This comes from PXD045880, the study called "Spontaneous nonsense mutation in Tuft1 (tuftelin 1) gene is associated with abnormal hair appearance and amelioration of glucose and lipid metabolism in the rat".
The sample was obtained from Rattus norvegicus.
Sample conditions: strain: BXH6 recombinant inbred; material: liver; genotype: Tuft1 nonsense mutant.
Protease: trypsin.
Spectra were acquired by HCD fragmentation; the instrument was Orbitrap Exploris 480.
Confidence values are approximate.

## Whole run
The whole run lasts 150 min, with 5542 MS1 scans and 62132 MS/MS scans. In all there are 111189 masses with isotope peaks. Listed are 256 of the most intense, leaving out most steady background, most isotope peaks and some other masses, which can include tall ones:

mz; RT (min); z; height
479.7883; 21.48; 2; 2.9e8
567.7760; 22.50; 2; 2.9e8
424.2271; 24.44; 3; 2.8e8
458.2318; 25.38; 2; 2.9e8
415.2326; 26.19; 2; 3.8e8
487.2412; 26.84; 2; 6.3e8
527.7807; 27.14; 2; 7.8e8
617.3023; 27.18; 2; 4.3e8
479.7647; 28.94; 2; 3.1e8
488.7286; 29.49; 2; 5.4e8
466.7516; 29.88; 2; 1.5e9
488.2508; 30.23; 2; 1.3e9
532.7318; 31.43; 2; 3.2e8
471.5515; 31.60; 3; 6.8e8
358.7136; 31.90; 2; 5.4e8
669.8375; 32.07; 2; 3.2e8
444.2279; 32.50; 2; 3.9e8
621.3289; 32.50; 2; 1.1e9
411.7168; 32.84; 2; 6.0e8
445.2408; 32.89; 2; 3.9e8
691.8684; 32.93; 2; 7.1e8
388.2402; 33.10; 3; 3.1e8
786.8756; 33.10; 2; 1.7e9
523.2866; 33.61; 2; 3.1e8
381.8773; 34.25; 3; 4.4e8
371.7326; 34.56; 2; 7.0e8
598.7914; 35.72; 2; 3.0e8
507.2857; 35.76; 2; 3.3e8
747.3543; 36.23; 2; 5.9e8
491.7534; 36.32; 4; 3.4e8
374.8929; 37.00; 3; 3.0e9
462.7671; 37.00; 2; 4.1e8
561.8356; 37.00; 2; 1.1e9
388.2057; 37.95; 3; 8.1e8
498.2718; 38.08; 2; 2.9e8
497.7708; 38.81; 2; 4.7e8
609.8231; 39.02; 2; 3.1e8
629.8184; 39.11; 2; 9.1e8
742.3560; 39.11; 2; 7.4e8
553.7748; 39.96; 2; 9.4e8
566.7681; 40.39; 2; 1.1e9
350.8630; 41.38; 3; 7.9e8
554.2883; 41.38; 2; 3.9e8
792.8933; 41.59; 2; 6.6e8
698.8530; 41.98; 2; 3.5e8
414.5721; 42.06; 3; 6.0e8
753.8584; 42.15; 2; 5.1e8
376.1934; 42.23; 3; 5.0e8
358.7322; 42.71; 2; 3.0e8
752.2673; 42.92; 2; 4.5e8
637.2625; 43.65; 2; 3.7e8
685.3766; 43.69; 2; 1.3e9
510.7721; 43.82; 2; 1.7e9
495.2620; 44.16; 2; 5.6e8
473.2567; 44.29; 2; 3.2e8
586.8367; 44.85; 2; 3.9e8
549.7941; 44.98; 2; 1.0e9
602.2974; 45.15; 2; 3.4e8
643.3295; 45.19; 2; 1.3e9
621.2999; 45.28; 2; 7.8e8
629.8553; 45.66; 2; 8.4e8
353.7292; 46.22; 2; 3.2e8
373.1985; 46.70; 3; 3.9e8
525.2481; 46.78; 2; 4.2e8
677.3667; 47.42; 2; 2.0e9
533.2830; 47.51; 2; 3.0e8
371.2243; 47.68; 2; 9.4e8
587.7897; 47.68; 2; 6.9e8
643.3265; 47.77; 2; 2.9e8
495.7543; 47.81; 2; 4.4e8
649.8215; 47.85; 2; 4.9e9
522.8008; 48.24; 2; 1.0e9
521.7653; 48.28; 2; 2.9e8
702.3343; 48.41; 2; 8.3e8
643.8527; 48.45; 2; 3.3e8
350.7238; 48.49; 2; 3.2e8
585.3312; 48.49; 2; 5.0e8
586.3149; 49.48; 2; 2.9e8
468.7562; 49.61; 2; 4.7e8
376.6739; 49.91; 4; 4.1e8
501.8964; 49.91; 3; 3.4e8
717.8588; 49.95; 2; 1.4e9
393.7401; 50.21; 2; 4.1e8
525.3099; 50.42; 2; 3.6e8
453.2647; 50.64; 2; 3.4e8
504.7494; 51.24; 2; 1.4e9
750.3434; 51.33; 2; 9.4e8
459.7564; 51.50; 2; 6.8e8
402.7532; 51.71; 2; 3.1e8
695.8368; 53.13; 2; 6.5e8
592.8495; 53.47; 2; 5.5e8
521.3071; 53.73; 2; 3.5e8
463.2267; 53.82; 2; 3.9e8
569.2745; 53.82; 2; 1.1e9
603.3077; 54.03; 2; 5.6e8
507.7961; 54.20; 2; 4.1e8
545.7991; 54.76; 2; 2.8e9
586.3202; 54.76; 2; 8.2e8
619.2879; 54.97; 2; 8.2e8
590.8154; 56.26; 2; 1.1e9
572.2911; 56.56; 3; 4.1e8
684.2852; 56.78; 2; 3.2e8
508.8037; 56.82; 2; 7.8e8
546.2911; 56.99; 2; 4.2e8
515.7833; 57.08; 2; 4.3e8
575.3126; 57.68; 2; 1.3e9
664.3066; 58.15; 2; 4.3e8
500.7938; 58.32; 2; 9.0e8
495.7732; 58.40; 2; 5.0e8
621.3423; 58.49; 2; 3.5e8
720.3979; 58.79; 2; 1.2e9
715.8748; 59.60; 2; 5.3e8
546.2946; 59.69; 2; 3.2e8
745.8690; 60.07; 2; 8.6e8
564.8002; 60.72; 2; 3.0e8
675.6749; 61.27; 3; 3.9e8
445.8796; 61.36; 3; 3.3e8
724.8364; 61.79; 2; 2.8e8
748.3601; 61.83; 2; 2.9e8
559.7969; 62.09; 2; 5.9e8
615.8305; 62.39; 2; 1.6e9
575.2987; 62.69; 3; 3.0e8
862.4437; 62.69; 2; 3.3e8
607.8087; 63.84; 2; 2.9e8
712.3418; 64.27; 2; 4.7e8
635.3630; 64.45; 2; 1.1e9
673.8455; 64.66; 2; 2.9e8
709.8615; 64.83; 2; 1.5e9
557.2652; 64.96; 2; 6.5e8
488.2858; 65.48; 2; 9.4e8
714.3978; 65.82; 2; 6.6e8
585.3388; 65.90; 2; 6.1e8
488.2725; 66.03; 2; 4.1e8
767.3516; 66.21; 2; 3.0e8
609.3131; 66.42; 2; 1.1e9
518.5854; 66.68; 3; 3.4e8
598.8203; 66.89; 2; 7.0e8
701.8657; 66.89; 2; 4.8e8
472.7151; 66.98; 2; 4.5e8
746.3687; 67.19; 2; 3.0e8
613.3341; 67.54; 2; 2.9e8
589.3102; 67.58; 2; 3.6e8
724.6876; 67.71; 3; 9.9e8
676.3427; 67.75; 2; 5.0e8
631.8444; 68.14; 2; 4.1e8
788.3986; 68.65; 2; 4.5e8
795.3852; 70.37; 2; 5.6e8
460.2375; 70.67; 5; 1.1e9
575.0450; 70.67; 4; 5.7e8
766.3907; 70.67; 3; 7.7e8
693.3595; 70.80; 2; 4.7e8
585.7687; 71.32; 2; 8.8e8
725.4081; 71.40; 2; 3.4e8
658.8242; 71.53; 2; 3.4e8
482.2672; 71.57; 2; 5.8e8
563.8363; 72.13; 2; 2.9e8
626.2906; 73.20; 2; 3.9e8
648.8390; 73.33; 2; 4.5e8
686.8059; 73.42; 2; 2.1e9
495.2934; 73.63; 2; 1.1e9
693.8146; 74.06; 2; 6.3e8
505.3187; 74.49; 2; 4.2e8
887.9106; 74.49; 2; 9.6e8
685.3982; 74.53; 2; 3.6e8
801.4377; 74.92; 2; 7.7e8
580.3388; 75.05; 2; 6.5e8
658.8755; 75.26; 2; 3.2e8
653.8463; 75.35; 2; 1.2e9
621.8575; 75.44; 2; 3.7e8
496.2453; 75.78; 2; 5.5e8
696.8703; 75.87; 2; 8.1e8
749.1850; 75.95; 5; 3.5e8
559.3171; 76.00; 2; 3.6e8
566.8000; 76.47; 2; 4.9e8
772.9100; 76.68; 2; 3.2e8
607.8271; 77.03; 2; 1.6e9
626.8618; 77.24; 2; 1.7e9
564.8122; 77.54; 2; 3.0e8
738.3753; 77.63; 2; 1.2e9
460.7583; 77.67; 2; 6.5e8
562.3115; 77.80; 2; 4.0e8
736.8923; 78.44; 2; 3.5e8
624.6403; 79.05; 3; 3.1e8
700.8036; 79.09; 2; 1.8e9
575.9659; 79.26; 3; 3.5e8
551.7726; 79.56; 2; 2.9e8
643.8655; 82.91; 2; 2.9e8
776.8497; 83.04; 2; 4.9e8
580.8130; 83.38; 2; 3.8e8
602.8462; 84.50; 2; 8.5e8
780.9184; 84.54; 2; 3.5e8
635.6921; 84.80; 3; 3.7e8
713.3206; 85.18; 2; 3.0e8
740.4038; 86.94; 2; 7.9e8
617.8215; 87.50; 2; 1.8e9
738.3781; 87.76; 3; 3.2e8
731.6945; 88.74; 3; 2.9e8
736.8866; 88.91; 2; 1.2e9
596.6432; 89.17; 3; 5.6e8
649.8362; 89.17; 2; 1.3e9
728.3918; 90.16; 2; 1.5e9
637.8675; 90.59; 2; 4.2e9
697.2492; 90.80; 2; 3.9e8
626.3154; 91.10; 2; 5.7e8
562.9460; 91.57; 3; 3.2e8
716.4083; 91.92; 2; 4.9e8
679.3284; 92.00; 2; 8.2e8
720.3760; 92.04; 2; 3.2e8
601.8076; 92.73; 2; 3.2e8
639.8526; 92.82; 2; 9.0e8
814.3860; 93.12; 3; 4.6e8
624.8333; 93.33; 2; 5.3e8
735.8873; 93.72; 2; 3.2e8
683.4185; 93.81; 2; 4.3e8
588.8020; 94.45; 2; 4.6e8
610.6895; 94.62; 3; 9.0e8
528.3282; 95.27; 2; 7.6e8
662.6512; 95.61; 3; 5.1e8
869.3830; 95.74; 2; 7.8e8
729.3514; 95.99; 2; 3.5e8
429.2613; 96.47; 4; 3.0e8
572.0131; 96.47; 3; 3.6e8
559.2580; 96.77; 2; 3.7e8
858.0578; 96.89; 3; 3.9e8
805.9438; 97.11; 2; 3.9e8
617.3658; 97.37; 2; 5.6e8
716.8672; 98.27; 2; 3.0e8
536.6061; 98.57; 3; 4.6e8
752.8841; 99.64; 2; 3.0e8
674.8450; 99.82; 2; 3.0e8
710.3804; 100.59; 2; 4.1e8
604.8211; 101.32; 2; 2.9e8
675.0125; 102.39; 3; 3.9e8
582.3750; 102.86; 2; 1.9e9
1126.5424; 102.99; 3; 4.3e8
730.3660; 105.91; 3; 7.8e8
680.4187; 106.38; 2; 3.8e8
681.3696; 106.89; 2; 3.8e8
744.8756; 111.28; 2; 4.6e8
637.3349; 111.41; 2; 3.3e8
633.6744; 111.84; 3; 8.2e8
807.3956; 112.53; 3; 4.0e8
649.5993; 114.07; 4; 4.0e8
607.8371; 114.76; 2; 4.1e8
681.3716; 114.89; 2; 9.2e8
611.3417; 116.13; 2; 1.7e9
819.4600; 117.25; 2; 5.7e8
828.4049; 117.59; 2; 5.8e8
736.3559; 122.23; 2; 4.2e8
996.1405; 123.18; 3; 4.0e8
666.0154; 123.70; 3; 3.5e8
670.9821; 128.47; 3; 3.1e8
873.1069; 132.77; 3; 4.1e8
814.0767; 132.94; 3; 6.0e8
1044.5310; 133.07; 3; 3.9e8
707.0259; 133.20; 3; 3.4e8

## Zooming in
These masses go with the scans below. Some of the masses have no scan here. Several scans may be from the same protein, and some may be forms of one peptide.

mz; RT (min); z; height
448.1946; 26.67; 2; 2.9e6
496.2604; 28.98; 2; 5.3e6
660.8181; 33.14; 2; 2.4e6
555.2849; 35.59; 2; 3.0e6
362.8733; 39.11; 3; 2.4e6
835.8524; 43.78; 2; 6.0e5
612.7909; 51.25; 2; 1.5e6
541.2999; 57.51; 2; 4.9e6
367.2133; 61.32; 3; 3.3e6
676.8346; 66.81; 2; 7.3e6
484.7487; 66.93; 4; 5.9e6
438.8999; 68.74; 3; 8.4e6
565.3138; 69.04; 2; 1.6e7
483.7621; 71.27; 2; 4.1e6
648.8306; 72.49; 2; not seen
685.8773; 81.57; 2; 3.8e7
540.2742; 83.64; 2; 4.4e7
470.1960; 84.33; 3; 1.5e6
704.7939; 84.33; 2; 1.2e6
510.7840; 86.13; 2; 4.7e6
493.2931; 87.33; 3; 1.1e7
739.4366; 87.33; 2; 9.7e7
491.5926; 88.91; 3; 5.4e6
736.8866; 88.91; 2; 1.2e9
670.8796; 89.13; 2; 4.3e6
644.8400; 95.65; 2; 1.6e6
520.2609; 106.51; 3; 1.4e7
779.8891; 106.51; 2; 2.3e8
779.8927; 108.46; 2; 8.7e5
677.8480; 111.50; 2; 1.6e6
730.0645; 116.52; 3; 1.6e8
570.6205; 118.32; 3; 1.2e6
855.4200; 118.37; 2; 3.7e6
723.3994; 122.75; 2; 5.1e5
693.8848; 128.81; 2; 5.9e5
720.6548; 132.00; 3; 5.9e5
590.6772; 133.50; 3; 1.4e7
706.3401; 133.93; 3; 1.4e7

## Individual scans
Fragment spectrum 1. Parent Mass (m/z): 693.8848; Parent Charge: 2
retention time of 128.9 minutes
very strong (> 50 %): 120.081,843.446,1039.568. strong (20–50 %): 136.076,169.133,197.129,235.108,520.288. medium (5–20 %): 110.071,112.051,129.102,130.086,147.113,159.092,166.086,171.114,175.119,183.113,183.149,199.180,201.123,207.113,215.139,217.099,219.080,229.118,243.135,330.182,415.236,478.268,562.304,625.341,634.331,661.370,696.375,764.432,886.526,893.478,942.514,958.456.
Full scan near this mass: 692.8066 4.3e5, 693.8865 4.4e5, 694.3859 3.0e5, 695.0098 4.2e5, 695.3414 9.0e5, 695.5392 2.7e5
Ranked matches:
- FSLPVFAFVMTK - 90%
Protein: eEF1A lysine and N-terminal methyltransferase (Mettl13, A0A8I5ZV13)
Interpreted peaks: 120.081 = imm(F); 129.102 = y1-18; 130.086 = y1-17; 147.113 = y1; 169.133 = int. PV-28; 183.113 = int. SL-18; 197.129 = int. PV; 201.123 = int. SL; 207.113 = a2; 217.099 = b2-18; 235.108 = b2; 330.182 = b3-18; 415.236 = int. PVFA; 478.268 = y4; 520.288 = y9(2+); 562.304 = int. PVFAF; 625.341 = y5; 661.370 = int. PVFAFV; 696.375 = y6; 843.446 = y7; 942.514 = y8; 1039.568 = y9

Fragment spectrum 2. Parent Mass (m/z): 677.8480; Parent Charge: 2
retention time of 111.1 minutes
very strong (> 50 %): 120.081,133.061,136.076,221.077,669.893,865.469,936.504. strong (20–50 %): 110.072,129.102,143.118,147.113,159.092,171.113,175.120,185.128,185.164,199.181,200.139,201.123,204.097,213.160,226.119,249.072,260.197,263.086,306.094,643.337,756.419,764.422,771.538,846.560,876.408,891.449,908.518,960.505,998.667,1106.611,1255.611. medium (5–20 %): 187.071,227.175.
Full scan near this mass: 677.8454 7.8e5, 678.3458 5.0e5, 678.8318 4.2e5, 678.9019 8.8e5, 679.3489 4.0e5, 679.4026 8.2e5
Ranked matches:
- VC[+45.9877]GLATFEIDLK - 90%
Protein: Density-regulated protein (Denr, B0BNB2)
Interpreted peaks: 120.081 = imm(F); 129.102 = y1-18; 147.113 = y1; 221.077 = a2; 249.072 = b2; 260.197 = y2; 306.094 = b3; 764.422 = y6; 865.469 = y7; 936.504 = y8; 1106.611 = y10; 1255.611 = y11

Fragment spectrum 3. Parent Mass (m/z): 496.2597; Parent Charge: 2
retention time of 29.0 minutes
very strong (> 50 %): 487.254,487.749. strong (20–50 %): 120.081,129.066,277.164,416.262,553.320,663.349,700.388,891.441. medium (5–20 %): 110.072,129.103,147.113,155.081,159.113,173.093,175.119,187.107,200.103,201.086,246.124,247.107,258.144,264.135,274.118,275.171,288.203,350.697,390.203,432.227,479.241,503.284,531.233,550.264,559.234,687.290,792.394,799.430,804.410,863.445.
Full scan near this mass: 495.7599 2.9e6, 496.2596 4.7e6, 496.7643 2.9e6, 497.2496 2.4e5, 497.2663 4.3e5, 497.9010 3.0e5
Ranked matches:
- QYFHQLR - 99%
Protein: Leucine-rich PPR motif-containing protein, mitochondrial (Lrpprc, Q5SGE0)
Interpreted peaks: 110.072 = imm(H); 120.081 = imm(F); 175.119 = y1; 264.135 = a2; 274.118 = b2-18; 277.164 = y4(2+); 288.203 = y2; 350.697 = y5(2+); 416.262 = y3; 432.227 = y6(2+); 487.254 = prec-18(2+); 487.749 = prec-17(2+); 553.320 = y4; 559.234 = b4-17; 687.290 = b5-17; 700.388 = y5; 863.445 = y6
Probably co-isolated: GAAELM[+15.9949]QQK, charge 2, m/z 496.25; its peaks: 129.066 = b2; 147.113 = y1; 200.103 = b3; 275.171 = y2; 550.264 = y4; 663.349 = y5; 792.394 = y6

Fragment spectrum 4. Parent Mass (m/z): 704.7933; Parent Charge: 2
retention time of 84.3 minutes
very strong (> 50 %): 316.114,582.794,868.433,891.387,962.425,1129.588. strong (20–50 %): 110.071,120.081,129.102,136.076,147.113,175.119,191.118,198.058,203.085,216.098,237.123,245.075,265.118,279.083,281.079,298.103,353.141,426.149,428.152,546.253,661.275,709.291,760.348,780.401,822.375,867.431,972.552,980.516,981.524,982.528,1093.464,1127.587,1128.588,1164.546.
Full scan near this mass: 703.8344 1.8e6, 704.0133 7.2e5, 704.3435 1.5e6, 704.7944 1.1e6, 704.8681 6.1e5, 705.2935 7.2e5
Ranked matches:
- EDAMAMVDHC[+45.9877]LK - 99%
Protein: Matrin-3 (Matr3, P43244)
Interpreted peaks: 110.071 = imm(H); 129.102 = y1-18; 147.113 = y1; 245.075 = b2; 298.103 = b3-18; 316.114 = b3; 546.253 = y4; 661.275 = y5; 760.348 = y6; 891.387 = y7; 962.425 = y8; 1093.464 = y9
Probably co-isolated: M[+15.9949]MFLSSATAFQR, charge 2, m/z 703.34; its peaks: 175.119 = y1; 279.083 = b2; 426.149 = b3; 780.401 = y7; 867.431 = y8; 980.516 = y9; 1127.587 = y10

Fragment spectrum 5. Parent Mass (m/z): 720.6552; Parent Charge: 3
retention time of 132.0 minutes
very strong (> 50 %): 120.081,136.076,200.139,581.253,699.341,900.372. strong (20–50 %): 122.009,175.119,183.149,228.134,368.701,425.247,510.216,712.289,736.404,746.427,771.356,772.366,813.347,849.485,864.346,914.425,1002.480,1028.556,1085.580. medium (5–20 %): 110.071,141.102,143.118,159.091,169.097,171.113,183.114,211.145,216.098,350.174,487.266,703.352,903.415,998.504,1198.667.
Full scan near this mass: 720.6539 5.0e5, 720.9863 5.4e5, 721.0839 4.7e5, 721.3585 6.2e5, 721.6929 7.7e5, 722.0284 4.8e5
Ranked matches:
- NLPIENTTDC[+45.9877]LSTMASVC[+45.9877]R - 90%
Protein: Fam49b protein (Cyrib, B2GUZ9)
Interpreted peaks: 175.119 = y1; 200.139 = a2; 228.134 = b2; 510.216 = y4; 581.253 = y5; 712.289 = y6; 813.347 = y7; 900.372 = y8

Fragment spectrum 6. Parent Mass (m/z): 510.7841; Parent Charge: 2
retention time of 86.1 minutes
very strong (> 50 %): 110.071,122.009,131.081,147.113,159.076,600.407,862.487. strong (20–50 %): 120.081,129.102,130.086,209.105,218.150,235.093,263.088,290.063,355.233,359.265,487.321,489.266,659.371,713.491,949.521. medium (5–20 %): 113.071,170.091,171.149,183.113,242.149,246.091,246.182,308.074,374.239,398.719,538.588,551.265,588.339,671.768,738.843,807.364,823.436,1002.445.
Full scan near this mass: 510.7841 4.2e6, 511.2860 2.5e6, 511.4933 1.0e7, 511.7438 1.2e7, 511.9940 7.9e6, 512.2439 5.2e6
Ranked matches:
- ASC[+45.9877]ILQLVK - 99%
Protein: AP-3 complex subunit delta-1 (Ap3d1, F7F0K5)
Interpreted peaks: 129.102 = y1-18; 130.086 = y1-17; 131.081 = a2; 147.113 = y1; 159.076 = b2; 235.093 = int. C[+45.9877]I-28; 242.149 = int. LQ; 246.182 = y2; 263.088 = int. C[+45.9877]I; 290.063 = b3-18; 308.074 = b3; 355.233 = int. ILQ; 359.265 = y3; 487.321 = y4; 600.407 = y5; 713.491 = y6; 862.487 = y7; 949.521 = y8

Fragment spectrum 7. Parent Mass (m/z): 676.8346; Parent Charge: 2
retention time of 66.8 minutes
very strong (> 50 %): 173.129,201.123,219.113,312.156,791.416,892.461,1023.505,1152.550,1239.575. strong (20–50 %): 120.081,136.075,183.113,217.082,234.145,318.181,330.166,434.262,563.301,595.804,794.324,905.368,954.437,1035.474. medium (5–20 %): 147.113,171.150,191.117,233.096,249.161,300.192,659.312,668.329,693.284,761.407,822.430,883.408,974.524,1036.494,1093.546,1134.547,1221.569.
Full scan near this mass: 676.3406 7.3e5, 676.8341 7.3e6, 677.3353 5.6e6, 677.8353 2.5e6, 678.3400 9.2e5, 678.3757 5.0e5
Ranked matches:
- LSEMTDLESISK - 99%
Protein: ATP-binding cassette, subfamily A (ABC1), member 8a (Abca8a, D3ZCF8)
Interpreted peaks: 147.113 = y1; 173.129 = a2; 183.113 = b2-18; 201.123 = b2; 217.082 = int. SE; 233.096 = int. MT; 234.145 = y2; 312.156 = b3-18; 330.166 = b3; 434.262 = y4; 563.301 = y5; 791.416 = y7; 892.461 = y8; 1023.505 = y9; 1152.550 = y10; 1221.569 = y11-18; 1239.575 = y11

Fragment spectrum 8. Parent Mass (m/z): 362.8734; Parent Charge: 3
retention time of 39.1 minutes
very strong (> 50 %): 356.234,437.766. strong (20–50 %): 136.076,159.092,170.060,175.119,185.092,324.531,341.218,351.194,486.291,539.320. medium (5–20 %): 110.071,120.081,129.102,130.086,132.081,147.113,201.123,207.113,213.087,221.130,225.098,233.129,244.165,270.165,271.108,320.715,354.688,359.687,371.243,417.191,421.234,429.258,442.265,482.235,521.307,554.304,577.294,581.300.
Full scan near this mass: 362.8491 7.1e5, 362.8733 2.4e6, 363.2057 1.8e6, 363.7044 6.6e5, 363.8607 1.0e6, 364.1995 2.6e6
Ranked matches:
- DPYALRPVR - 99%
Protein: Phosphorylase b kinase gamma catalytic chain, liver/testis isoform (Phkg2, P31325)
Interpreted peaks: 136.076 = imm(Y); 175.119 = y1; 185.092 = a2; 213.087 = b2; 320.715 = y5(2+); 324.531 = y8(3+); 356.234 = y6(2+); 371.243 = y3; 437.766 = y7(2+); 486.291 = y8(2+)

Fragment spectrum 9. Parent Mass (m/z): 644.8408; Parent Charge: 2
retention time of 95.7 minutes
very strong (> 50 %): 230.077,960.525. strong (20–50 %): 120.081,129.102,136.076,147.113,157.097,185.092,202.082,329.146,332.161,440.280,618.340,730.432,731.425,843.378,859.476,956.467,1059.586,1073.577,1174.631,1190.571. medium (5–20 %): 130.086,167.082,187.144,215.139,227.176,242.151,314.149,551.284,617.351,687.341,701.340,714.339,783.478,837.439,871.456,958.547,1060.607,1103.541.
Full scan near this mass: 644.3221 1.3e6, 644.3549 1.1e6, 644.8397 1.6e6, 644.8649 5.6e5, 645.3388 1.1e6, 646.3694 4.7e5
Ranked matches:
- NDVTELEDLIK - 99%
Protein: Swi5-dependent recombination DNA repair protein 1 homolog (Sfr1, Q6TXG9)
Interpreted peaks: 129.102 = y1-18; 130.086 = y1-17; 147.113 = y1; 202.082 = a2; 227.176 = int. LI; 230.077 = b2; 329.146 = b3; 617.351 = y5; 730.432 = y6; 859.476 = y7; 960.525 = y8; 1059.586 = y9

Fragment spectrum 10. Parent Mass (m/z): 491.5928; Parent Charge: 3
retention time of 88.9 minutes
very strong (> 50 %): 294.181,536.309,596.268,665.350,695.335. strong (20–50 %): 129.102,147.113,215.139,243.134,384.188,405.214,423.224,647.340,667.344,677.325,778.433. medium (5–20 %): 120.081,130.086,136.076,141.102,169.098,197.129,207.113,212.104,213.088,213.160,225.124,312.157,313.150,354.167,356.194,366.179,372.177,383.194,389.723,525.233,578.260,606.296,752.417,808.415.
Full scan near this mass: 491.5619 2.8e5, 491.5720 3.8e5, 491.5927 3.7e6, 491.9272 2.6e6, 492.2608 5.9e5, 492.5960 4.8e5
Ranked matches:
- APNTPDVLEIEFK - 99%
Protein: Argininosuccinate synthase (Ass1, P09034)
Interpreted peaks: 120.081 = imm(F); 129.102 = y1-18; 130.086 = y1-17; 141.102 = a2; 147.113 = y1; 169.098 = b2; 212.104 = int. PN; 213.088 = int. PD; 213.160 = int. VL; 215.139 = int. LE-28; 225.124 = int. LE-18; 243.134 = int. LE; 294.181 = y2; 312.157 = int. PDV; 313.150 = int. PNT; 354.167 = int. EIE-18; 356.194 = a4; 366.179 = b4-18; 372.177 = int. EIE; 384.188 = b4; 389.723 = y6(2+); 405.214 = y3-18; 423.224 = y3; 525.233 = int. PNTPD; 536.309 = y4; 578.260 = b6-18; 596.268 = b6; 647.340 = y5-18; 665.350 = y5; 667.344 = a7; 677.325 = b7-18; 695.335 = b7; 778.433 = y6; 808.415 = b8

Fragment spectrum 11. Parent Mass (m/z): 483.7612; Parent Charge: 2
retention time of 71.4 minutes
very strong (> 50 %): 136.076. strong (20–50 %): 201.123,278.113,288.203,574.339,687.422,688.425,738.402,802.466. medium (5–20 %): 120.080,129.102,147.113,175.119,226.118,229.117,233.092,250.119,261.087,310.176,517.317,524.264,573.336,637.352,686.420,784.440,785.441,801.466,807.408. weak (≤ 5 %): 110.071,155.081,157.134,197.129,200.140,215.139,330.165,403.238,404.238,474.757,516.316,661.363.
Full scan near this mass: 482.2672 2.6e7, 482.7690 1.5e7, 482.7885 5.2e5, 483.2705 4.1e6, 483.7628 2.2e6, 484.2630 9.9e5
Ranked matches:
- DLTLDVYK - 99%
Protein: ATP-binding cassette, subfamily A (ABC1), member 8a (Abca8a, D3ZCF8)
Interpreted peaks: 129.102 = y1-18; 136.076 = imm(Y); 147.113 = y1; 201.123 = a2; 229.117 = b2; 310.176 = y2; 330.165 = b3; 474.757 = prec-18(2+); 524.264 = y4; 637.352 = y5; 738.402 = y6

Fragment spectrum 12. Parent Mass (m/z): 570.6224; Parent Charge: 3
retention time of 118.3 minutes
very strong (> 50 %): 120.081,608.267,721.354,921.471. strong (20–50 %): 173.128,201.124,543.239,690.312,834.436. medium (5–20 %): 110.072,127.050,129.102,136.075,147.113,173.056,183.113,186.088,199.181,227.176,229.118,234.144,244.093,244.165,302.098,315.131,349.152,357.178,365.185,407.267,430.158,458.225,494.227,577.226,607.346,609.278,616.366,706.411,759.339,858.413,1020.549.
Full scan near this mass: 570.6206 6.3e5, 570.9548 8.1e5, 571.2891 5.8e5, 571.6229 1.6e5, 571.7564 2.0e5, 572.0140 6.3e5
Ranked matches:
- LDGEQFVSLLNEMSK - 99%
Protein: ATP-binding cassette, subfamily A (ABC1), member 8a (Abca8a, D3ZCF8)
Interpreted peaks: 120.081 = imm(F); 129.102 = y1-18; 147.113 = y1; 173.056 = int. DG; 199.181 = int. LL-28; 201.124 = a2; 227.176 = int. LL; 229.118 = b2; 234.144 = y2; 244.093 = int. NE; 302.098 = int. DGE; 315.131 = int. GEQ; 357.178 = int. LNE; 365.185 = y3; 430.158 = int. DGEQ; 494.227 = y4; 543.239 = b5; 608.267 = y5; 690.312 = b6; 721.354 = y6; 834.436 = y7; 858.413 = b8-18; 921.471 = y8; 1020.549 = y9

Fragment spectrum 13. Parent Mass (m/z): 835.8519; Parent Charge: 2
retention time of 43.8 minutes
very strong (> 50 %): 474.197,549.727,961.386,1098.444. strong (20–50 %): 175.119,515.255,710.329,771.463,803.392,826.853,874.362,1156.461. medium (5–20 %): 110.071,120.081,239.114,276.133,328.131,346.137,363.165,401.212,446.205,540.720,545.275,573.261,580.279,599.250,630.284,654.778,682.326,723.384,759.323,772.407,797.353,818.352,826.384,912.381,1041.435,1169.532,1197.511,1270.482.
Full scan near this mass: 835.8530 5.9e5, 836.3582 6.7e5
Ranked matches:
- [-17.0265]-QSFQVHSDEDNPER - 90%
Protein: LYR motif-containing protein 9 (Lyrm9, B2RZD7)
Interpreted peaks: 110.071 = imm(H); 120.081 = imm(F); 175.119 = y1; 276.133 = int. FQ; 328.131 = b3-18; 346.137 = b3; 363.165 = int. SFQ; 401.212 = y3; 446.205 = a4; 474.197 = b4; 515.255 = y4; 540.720 = y9-18(2+); 549.727 = y9(2+); 573.261 = b5; 599.250 = y10(2+); 630.284 = y5; 654.778 = y11-17(2+); 682.326 = a6; 710.329 = b6; 759.323 = y6; 797.353 = b7; 826.853 = prec-18(2+); 874.362 = y7; 912.381 = b8; 961.386 = y8; 1041.435 = b9; 1098.444 = y9; 1156.461 = b10; 1197.511 = y10; 1270.482 = b11

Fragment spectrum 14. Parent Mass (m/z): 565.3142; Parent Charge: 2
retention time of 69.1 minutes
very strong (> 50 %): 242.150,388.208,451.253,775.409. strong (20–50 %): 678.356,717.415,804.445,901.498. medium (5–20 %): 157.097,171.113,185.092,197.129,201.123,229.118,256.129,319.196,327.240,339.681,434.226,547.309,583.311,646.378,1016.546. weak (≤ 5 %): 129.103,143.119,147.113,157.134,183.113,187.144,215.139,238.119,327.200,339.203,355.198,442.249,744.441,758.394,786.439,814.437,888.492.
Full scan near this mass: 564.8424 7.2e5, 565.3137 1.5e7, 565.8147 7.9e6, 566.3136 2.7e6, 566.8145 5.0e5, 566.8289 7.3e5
Ranked matches:
- LDPSAVLDTAK - 90%
Protein: Leucine-rich PPR motif-containing protein, mitochondrial (Lrpprc, Q5SGE0)
Interpreted peaks: 129.103 = y1-18; 143.119 = int. AV-28; 147.113 = y1; 157.097 = int. PS-28; 171.113 = int. AV; 185.092 = int. PS; 201.123 = a2; 229.118 = b2; 238.119 = int. PSA-18; 256.129 = int. PSA; 319.196 = y3; 355.198 = int. PSAV; 434.226 = y4; 442.249 = y9-18(2+); 451.253 = y9(2+); 547.309 = y5; 583.311 = b6; 646.378 = y6; 717.415 = y7; 786.439 = y8-18; 804.445 = y8; 901.498 = y9

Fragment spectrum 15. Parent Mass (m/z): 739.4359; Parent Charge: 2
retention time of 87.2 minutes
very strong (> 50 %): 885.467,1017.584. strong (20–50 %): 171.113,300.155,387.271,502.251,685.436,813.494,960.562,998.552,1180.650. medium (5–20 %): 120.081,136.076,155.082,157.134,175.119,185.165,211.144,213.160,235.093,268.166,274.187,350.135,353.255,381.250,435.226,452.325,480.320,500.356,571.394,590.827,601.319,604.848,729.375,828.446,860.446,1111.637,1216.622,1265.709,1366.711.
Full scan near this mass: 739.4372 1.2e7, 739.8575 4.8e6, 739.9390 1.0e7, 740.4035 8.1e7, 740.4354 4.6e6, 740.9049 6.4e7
Ranked matches:
- VLGPLIGVQVPEEK - 99%
Protein: Glutathione S-transferase theta-2 (Gstt2, P30713)
Interpreted peaks: 185.165 = a2; 213.160 = b2; 268.166 = int. LGP; 381.250 = int. LGPL; 452.325 = a5; 480.320 = b5; 502.251 = y4; 601.319 = y5; 604.848 = y11(2+); 729.375 = y6; 828.446 = y7; 885.467 = y8; 998.552 = y9; 1111.637 = y10; 1265.709 = y12

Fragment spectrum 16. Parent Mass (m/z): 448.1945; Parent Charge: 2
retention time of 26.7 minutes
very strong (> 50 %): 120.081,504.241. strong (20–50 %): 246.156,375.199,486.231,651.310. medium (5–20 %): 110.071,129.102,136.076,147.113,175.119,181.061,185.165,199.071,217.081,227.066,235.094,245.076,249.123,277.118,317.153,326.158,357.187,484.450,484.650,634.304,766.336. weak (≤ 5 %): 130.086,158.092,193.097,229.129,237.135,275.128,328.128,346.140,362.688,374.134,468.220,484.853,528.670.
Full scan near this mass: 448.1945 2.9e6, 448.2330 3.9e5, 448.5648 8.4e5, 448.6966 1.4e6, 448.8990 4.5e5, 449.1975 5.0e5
Ranked matches:
- EDFEEAR - 99%
Protein: Argininosuccinate synthase (Ass1, P09034)
Interpreted peaks: 120.081 = imm(F); 158.092 = y1-17; 175.119 = y1; 217.081 = a2; 227.066 = b2-18; 229.129 = y2-17; 245.076 = b2; 246.156 = y2; 249.123 = int. FE-28; 277.118 = int. FE; 317.153 = y5-18(2+); 326.158 = y5(2+); 357.187 = y3-18; 374.134 = b3-18; 375.199 = y3; 486.231 = y4-18; 504.241 = y4; 651.310 = y5; 766.336 = y6

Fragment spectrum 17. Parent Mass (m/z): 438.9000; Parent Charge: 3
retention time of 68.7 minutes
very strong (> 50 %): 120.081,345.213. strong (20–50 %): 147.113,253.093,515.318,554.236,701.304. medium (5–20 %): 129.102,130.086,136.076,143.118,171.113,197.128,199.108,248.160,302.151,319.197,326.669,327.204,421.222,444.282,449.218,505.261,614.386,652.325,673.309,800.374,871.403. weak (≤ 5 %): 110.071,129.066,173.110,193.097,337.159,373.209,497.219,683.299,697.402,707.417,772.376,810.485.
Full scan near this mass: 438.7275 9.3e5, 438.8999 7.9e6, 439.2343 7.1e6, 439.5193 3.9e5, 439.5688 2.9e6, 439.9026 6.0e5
Ranked matches:
- DHPFGFVAVPTK - 99%
Protein: SUMO-conjugating enzyme UBC9 (Ube2i, P63281)
Interpreted peaks: 110.071 = imm(H); 120.081 = imm(F); 129.102 = y1-18; 130.086 = y1-17; 143.118 = int. VA-28; 147.113 = y1; 171.113 = int. VA; 173.110 = y3(2+); 197.128 = int. VP; 199.108 = int. PT; 248.160 = y2; 253.093 = b2; 302.151 = int. PFG; 327.204 = y3-18; 345.213 = y3; 444.282 = y4; 449.218 = int. PFGF; 497.219 = b4; 515.318 = y5; 554.236 = b5; 614.386 = y6; 673.309 = a6; 683.299 = b6-18; 701.304 = b6; 772.376 = a7; 800.374 = b7; 871.403 = b8

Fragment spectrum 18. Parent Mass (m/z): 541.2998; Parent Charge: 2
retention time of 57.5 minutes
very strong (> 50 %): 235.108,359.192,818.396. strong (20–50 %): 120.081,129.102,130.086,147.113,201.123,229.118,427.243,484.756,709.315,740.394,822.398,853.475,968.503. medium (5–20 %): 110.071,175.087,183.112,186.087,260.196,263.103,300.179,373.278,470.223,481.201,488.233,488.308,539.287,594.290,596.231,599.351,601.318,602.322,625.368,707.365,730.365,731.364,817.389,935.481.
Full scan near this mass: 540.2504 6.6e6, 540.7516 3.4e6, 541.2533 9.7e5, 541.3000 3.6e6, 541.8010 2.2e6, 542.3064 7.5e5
Ranked matches:
- IDLDHDLIK - 99%
Protein: E3 ubiquitin/ISG15 ligase TRIM25 (Trim25, Q6P7B3)
Interpreted peaks: 110.071 = imm(H); 129.102 = y1-18; 130.086 = y1-17; 147.113 = y1; 201.123 = a2; 229.118 = b2; 260.196 = y2; 373.278 = y3; 427.243 = y7(2+); 481.201 = int. DLDH; 484.756 = y8(2+); 488.308 = y4; 594.290 = b5; 625.368 = y5; 709.315 = b6; 740.394 = y6; 822.398 = b7; 853.475 = y7; 935.481 = b8; 968.503 = y8

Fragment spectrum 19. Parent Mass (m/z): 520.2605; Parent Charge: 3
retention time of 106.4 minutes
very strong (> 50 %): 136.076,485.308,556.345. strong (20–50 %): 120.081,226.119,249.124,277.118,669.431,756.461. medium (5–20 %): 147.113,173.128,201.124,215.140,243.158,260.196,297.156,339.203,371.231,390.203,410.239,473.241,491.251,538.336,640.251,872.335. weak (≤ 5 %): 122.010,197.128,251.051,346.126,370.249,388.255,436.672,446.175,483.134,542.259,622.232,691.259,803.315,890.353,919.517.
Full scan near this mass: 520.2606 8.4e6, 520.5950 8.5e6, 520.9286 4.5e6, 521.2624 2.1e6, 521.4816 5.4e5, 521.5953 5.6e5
Ranked matches:
- FELTC[+45.9877]YSLAPQIK - 99%
Protein: Argininosuccinate synthase (Ass1, P09034)
Interpreted peaks: 120.081 = imm(F); 136.076 = imm(Y); 147.113 = y1; 173.128 = int. SL-28; 197.128 = int. LT-18; 201.124 = int. SL; 215.140 = int. LT; 226.119 = int. PQ; 243.158 = y4(2+); 249.124 = a2; 251.051 = int. TC[+45.9877]; 260.196 = y2; 277.118 = b2; 297.156 = int. APQ; 339.203 = int. PQI; 371.231 = y3-17; 388.255 = y3; 390.203 = b3; 410.239 = int. LAPQ; 473.241 = b4-18; 485.308 = y4; 491.251 = b4; 556.345 = y5; 622.232 = b5-18; 640.251 = b5; 669.431 = y6; 756.461 = y7; 803.315 = b6; 872.335 = b7-18; 890.353 = b7; 919.517 = y8

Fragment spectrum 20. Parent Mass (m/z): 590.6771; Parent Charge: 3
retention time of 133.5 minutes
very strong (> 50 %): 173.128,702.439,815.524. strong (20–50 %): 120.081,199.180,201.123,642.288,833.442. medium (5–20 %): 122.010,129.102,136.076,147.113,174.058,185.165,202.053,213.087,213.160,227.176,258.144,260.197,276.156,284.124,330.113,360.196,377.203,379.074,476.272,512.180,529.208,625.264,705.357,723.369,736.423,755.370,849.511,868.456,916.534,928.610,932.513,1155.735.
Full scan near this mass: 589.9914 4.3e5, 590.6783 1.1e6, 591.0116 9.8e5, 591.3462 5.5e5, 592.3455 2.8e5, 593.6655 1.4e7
Ranked matches:
- SIPDAMNLILLLVTEK - 99%
Protein: Leucine-rich PPR motif-containing protein, mitochondrial (Lrpprc, Q5SGE0)
Interpreted peaks: 129.102 = y1-18; 147.113 = y1; 173.128 = a2; 185.165 = int. LV-28; 199.180 = int. LI-28; 201.123 = b2; 213.087 = int. PD; 213.160 = int. LV; 227.176 = int. LI; 258.144 = y2-18; 276.156 = y2; 284.124 = int. PDA; 377.203 = y3; 476.272 = y4; 529.208 = int. PDAMN; 642.288 = int. PDAMNL; 702.439 = y6; 815.524 = y7; 928.610 = y8; 1155.735 = y10

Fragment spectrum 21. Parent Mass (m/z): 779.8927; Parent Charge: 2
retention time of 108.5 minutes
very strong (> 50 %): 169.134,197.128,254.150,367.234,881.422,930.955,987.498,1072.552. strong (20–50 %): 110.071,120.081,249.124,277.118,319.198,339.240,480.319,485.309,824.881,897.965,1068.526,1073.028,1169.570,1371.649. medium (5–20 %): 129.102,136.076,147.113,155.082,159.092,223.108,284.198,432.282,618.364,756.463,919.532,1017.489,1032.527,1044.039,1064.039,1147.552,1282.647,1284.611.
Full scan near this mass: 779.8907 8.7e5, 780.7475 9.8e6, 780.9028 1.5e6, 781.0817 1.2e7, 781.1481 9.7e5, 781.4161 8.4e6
Same neutral mass as scan 19, in a different charge state, but 2 min later. Shared peaks include scan 19's b2, y1, y4, y7 and y8.
Ranked matches:
- FELTC[+45.9877]YSLAPQIK - 99%
Protein: Argininosuccinate synthase (Ass1, P09034)
Interpreted peaks: 120.081 = imm(F); 129.102 = y1-18; 136.076 = imm(Y); 147.113 = y1; 249.124 = a2; 277.118 = b2; 485.309 = y4; 756.463 = y7; 919.532 = y8; 1068.526 = y9; 1169.570 = y10; 1282.647 = y11

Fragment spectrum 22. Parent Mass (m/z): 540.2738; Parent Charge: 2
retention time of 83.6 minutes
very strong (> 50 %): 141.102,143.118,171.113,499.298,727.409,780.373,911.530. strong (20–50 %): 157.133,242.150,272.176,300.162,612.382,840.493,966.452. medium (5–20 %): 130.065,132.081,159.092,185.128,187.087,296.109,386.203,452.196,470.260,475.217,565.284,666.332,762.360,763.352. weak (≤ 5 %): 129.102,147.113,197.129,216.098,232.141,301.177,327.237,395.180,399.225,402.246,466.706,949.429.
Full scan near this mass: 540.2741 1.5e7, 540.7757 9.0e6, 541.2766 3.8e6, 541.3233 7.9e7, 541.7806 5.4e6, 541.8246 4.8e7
Ranked matches:
- LWNTLGVC[+45.9877]K - 99%
Protein: Small ribosomal subunit protein RACK1 (Rack1, P63245)
Interpreted peaks: 129.102 = y1-18; 147.113 = y1; 159.092 = imm(W); 272.176 = a2; 296.109 = y2; 386.203 = int. NTLG; 395.180 = y3; 452.196 = y4; 475.217 = y8-17(2+); 565.284 = y5; 666.332 = y6; 762.360 = y7-18; 763.352 = y7-17; 780.373 = y7; 949.429 = y8-17; 966.452 = y8

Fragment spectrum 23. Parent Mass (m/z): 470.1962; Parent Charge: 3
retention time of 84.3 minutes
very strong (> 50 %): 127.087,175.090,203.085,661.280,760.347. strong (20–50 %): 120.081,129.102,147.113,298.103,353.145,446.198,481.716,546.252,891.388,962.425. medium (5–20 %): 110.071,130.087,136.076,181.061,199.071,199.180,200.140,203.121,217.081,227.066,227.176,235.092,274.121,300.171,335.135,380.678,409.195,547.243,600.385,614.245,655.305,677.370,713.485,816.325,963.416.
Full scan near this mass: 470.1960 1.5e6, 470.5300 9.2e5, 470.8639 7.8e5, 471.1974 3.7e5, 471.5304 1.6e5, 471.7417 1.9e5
Same neutral mass as scan 4, at another charge and at about the same time. Recurring here: scan 4's y1, y4, y5, y6, y7 and y8.
Ranked matches:
- EDAMAMVDHC[+45.9877]LK - 99%
Protein: Matrin-3 (Matr3, P43244)
Interpreted peaks: 110.071 = imm(H); 129.102 = y1-18; 130.087 = y1-17; 147.113 = y1; 175.090 = int. AM-28; 203.085 = int. AM; 217.081 = a2; 227.066 = b2-18; 274.121 = int. AMA; 298.103 = b3-18; 380.678 = y6(2+); 409.195 = y3; 446.198 = y7(2+); 481.716 = y8(2+); 546.252 = y4; 661.280 = y5; 760.347 = y6; 891.388 = y7; 962.425 = y8

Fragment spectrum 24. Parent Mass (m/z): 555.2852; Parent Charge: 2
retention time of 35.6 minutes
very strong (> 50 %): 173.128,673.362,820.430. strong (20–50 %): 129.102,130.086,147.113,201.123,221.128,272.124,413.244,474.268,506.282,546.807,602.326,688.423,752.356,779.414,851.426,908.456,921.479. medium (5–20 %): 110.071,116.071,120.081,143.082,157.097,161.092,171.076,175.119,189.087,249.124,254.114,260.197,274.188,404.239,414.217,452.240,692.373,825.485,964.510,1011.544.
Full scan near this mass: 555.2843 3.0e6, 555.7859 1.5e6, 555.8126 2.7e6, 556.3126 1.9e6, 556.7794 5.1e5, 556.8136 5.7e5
Ranked matches:
- STTFAQAEVR - 99%
Protein: Leucine-rich PPR motif-containing protein, mitochondrial (Lrpprc, Q5SGE0)
Interpreted peaks: 120.081 = imm(F); 161.092 = a2; 171.076 = b2-18; 175.119 = y1; 189.087 = b2; 221.128 = int. TF-28; 249.124 = int. TF; 272.124 = b3-18; 274.188 = y2; 452.240 = y8-18(2+); 474.268 = y4; 602.326 = y5; 673.362 = y6; 820.430 = y7; 921.479 = y8

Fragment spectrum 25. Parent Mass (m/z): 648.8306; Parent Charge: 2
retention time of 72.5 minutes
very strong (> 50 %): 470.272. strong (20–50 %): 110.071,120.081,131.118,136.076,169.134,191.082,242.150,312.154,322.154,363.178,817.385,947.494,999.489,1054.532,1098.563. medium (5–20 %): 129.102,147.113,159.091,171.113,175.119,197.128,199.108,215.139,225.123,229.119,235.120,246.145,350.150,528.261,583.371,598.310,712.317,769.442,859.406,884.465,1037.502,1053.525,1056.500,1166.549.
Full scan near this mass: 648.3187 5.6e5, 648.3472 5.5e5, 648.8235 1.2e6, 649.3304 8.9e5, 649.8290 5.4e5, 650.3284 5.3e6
Ranked matches:
- TPVDDWIPPTR - 99%
Protein: E3 ubiquitin/ISG15 ligase TRIM25 (Trim25, Q6P7B3)
Interpreted peaks: 159.091 = imm(W); 171.113 = a2; 175.119 = y1; 199.108 = b2; 312.154 = int. PVD; 470.272 = y4; 598.310 = y10(2+); 769.442 = y6; 884.465 = y7; 999.489 = y8; 1098.563 = y9

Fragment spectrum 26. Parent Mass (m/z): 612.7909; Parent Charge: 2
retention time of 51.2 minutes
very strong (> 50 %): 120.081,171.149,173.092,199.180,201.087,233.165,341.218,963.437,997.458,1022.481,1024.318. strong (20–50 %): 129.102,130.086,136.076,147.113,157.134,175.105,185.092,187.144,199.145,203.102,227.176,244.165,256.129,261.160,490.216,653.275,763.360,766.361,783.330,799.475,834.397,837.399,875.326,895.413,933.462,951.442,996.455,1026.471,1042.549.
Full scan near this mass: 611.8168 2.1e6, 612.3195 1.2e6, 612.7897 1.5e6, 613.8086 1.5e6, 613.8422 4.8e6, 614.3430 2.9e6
Ranked matches:
- TTANAIYC[+45.9877]PPK - 99%
Protein: 26S proteasome non-ATPase regulatory subunit 11 (Psmd11, F1LMZ8)
Interpreted peaks: 129.102 = y1-18; 130.086 = y1-17; 136.076 = imm(Y); 147.113 = y1; 175.105 = a2; 185.092 = b2-18; 203.102 = b2; 244.165 = y2; 256.129 = b3-18; 341.218 = y3; 490.216 = y4; 653.275 = y5; 766.361 = y6; 837.399 = y7; 951.442 = y8; 1022.481 = y9

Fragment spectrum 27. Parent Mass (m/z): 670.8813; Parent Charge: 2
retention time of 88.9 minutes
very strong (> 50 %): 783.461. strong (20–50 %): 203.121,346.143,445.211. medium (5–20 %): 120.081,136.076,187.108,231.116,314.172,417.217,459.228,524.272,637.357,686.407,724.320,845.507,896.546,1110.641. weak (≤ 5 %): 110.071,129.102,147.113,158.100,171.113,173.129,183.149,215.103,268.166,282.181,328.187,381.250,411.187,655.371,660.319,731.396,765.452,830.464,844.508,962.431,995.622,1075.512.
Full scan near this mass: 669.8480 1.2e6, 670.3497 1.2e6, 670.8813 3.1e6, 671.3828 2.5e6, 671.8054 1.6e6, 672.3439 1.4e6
Ranked matches:
- MVDVIPPSEILK - 99%
Protein: Mitochondrial proton/calcium exchanger protein (Letm1, Q5XIN6)
Interpreted peaks: 129.102 = y1-18; 147.113 = y1; 187.108 = int. VD-28; 203.121 = a2; 215.103 = int. VD; 231.116 = b2; 314.172 = int. VDV; 328.187 = int. DVI; 346.143 = b3; 411.187 = int. PPSE; 417.217 = a4; 445.211 = b4; 524.272 = int. PPSEI; 637.357 = int. PPSEIL; 686.407 = y6; 765.452 = y7-18; 783.461 = y7; 896.546 = y8; 995.622 = y9; 1110.641 = y10

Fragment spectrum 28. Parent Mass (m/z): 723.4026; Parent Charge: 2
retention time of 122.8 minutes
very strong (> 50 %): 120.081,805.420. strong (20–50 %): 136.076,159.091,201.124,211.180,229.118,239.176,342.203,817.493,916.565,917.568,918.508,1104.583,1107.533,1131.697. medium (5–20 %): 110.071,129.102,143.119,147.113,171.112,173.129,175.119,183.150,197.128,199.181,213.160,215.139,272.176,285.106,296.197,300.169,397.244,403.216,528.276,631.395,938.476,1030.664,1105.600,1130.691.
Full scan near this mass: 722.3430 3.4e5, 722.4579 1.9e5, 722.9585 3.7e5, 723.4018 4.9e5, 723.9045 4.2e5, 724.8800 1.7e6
Ranked matches:
- DLLWLPIEQYR - 90%
Protein: Autophagy related 2A (Atg2a, A0A8I6A310)
Interpreted peaks: 136.076 = imm(Y); 159.091 = imm(W); 175.119 = y1; 201.124 = a2; 229.118 = b2; 272.176 = int. LW-28; 300.169 = int. LW; 342.203 = b3; 403.216 = y6(2+); 528.276 = b4; 805.420 = y6; 918.508 = y7; 1104.583 = y8
Probably co-isolated: ISITLVSVPFLVR, charge 2, m/z 722.46; its peaks: 631.395 = y5; 817.493 = y7; 916.565 = y8; 1130.691 = y10

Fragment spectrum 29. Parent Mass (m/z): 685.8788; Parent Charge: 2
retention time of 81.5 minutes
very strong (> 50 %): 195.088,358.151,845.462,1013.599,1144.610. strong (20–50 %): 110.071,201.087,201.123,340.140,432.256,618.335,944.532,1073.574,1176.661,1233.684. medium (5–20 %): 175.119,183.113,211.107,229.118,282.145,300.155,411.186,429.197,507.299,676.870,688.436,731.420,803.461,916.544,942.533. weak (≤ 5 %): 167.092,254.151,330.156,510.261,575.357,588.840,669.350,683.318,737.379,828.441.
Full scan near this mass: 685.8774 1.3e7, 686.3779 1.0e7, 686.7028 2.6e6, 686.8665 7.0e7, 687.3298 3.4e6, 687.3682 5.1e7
Ranked matches:
- HGYPIDILLSSR - 99%
Protein: a variant or close relative of Flavin-containing monooxygenase 5 (Fmo5, Q8K4C0)
Interpreted peaks: 110.071 = imm(H); 167.092 = a2; 175.119 = y1; 183.113 = int. LS-18; 195.088 = b2; 201.123 = int. LS; 229.118 = int. ID; 330.156 = a3; 340.140 = b3-18; 358.151 = b3; 507.299 = y9(2+); 575.357 = y5; 588.840 = y10(2+); 676.870 = prec-18(2+); 683.318 = b6; 688.436 = y6; 803.461 = y7; 916.544 = y8; 1013.599 = y9; 1176.661 = y10; 1233.684 = y11

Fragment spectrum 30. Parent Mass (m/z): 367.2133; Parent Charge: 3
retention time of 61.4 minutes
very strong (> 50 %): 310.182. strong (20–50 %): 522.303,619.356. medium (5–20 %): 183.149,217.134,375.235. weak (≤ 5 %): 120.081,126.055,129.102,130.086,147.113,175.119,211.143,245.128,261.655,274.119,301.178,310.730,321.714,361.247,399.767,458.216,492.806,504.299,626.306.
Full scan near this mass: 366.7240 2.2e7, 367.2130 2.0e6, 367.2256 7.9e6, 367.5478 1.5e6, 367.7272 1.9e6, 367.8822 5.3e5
Ranked matches:
- DWRPAITIK - 90%
Protein: SUMO-conjugating enzyme UBC9 (Ube2i, P63281)
Interpreted peaks: 129.102 = y1-18; 130.086 = y1-17; 147.113 = y1; 274.119 = a2; 321.714 = y6(2+); 361.247 = y3; 399.767 = y7(2+); 458.216 = b3; 492.806 = y8(2+); 626.306 = b5

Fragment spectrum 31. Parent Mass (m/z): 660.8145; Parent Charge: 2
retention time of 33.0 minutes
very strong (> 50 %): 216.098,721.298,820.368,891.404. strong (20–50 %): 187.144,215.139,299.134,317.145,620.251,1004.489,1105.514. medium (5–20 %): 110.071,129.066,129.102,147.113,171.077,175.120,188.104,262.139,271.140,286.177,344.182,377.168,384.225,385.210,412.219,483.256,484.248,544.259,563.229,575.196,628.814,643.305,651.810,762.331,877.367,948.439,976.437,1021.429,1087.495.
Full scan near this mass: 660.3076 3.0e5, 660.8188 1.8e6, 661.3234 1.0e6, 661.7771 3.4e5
Ranked matches:
- TNTLAVTGGEDDK - 90%
Protein: Angio-associated, migratory cell protein (Aamp, G3V7V2)
Interpreted peaks: 129.102 = y1-18; 147.113 = y1; 187.144 = int. TL-28; 188.104 = a2; 215.139 = int. TL; 216.098 = b2; 262.139 = y2; 286.177 = int. TLA; 299.134 = b3-18; 317.145 = b3; 377.168 = y3; 412.219 = b4-18; 483.256 = b5-18; 563.229 = y5; 620.251 = y6; 651.810 = prec-18(2+); 721.298 = y7; 820.368 = y8; 891.404 = y9; 1004.489 = y10

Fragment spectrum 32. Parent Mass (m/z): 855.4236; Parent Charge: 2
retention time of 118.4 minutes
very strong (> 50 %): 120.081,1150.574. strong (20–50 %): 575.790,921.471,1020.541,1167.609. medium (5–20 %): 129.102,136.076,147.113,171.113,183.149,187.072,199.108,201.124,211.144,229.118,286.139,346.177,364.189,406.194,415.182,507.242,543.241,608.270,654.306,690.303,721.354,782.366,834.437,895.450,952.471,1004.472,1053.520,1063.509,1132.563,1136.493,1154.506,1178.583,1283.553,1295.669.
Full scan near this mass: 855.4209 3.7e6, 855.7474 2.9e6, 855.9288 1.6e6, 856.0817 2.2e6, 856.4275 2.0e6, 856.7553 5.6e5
The same neutral mass as scan 12, in a different charge state and at about the same time. The peaks in common include that scan's b5, b6, y1, y5, y6, y7, y8 and y9.
Ranked matches:
- LDGEQFVSLLNEMSK - 99%
Protein: ATP-binding cassette, subfamily A (ABC1), member 8a (Abca8a, D3ZCF8)
Interpreted peaks: 120.081 = imm(F); 129.102 = y1-18; 147.113 = y1; 187.072 = int. GE; 201.124 = a2; 229.118 = b2; 286.139 = b3; 415.182 = b4; 543.241 = b5; 575.790 = y10-17(2+); 608.270 = y5; 690.303 = b6; 721.354 = y6; 834.437 = y7; 921.471 = y8; 1020.541 = y9; 1150.574 = y10-17; 1167.609 = y10; 1295.669 = y11

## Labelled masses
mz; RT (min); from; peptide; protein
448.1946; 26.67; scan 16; EDFEEAR; Ass1
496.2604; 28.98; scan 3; QYFHQLR; Lrpprc
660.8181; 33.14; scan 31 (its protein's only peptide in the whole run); TNTLAVTGGEDDK; Aamp (rests on one peptide)
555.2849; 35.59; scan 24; STTFAQAEVR; Lrpprc
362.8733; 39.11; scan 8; DPYALRPVR; Phkg2
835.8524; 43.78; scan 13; [-17.0265]-QSFQVHSDEDNPER; Lyrm9
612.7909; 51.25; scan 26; TTANAIYC[+45.9877]PPK; Psmd11
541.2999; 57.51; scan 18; IDLDHDLIK; Trim25
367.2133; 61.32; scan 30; DWRPAITIK; Ube2i
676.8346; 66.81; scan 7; LSEMTDLESISK; Abca8a
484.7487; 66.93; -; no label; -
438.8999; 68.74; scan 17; DHPFGFVAVPTK; Ube2i
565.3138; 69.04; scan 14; LDPSAVLDTAK; Lrpprc
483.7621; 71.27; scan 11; DLTLDVYK; Abca8a
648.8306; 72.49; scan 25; TPVDDWIPPTR; Trim25
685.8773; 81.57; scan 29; HGYPIDILLSSR; a variant or close relative of Fmo5
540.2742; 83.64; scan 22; LWNTLGVC[+45.9877]K; Rack1
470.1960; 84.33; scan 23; EDAMAMVDHC[+45.9877]LK; Matr3
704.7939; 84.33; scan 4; EDAMAMVDHC[+45.9877]LK; Matr3
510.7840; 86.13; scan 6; ASC[+45.9877]ILQLVK; Ap3d1
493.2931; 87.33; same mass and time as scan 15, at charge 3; VLGPLIGVQVPEEK; Gstt2
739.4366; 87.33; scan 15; VLGPLIGVQVPEEK; Gstt2
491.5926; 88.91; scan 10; APNTPDVLEIEFK; Ass1
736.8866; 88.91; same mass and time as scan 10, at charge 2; APNTPDVLEIEFK; Ass1
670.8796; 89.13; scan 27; MVDVIPPSEILK; Letm1
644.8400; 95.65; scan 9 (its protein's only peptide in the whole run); NDVTELEDLIK; Sfr1 (rests on one peptide)
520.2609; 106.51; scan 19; FELTC[+45.9877]YSLAPQIK; Ass1
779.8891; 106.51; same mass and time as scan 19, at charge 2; FELTC[+45.9877]YSLAPQIK; Ass1
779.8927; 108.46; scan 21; FELTC[+45.9877]YSLAPQIK; Ass1
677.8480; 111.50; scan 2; VC[+45.9877]GLATFEIDLK; Denr
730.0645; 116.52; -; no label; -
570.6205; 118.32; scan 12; LDGEQFVSLLNEMSK; Abca8a
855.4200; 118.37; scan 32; LDGEQFVSLLNEMSK; Abca8a
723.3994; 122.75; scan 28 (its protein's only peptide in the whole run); DLLWLPIEQYR; Atg2a (rests on one peptide)
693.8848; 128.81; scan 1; FSLPVFAFVMTK; Mettl13
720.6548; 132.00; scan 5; NLPIENTTDC[+45.9877]LSTMASVC[+45.9877]R; Cyrib
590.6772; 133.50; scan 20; SIPDAMNLILLLVTEK; Lrpprc
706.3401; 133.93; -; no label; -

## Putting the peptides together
- Scans 3, 14, 20 and 24: 4 peptides of Leucine-rich PPR motif-containing protein, mitochondrial (Lrpprc, Q5SGE0). These scans cover residues 333-348, 503-512, 605-611 and 739-749 of its 1392 residues.
- Scans 7, 11, 12 and 32: 3 peptides of ATP-binding cassette, subfamily A (ABC1), member 8a (Abca8a, D3ZCF8). These scans cover residues 507-514, 553-564 and 821-835 of its 1624 residues.
- Scans 10, 16, 19 and 21: 3 peptides of Argininosuccinate synthase (Ass1, P09034). These scans cover residues 42-48, 128-140 and 216-228 of its 412 residues.
- Scans 17 and 30: 2 peptides of SUMO-conjugating enzyme UBC9 (Ube2i, P63281). These scans cover residues 19-30 and 102-110 of its 158 residues.
- Scans 18 and 25: 2 peptides of E3 ubiquitin/ISG15 ligase TRIM25 (Trim25, Q6P7B3). These scans cover residues 84-94 and 326-334 of its 643 residues.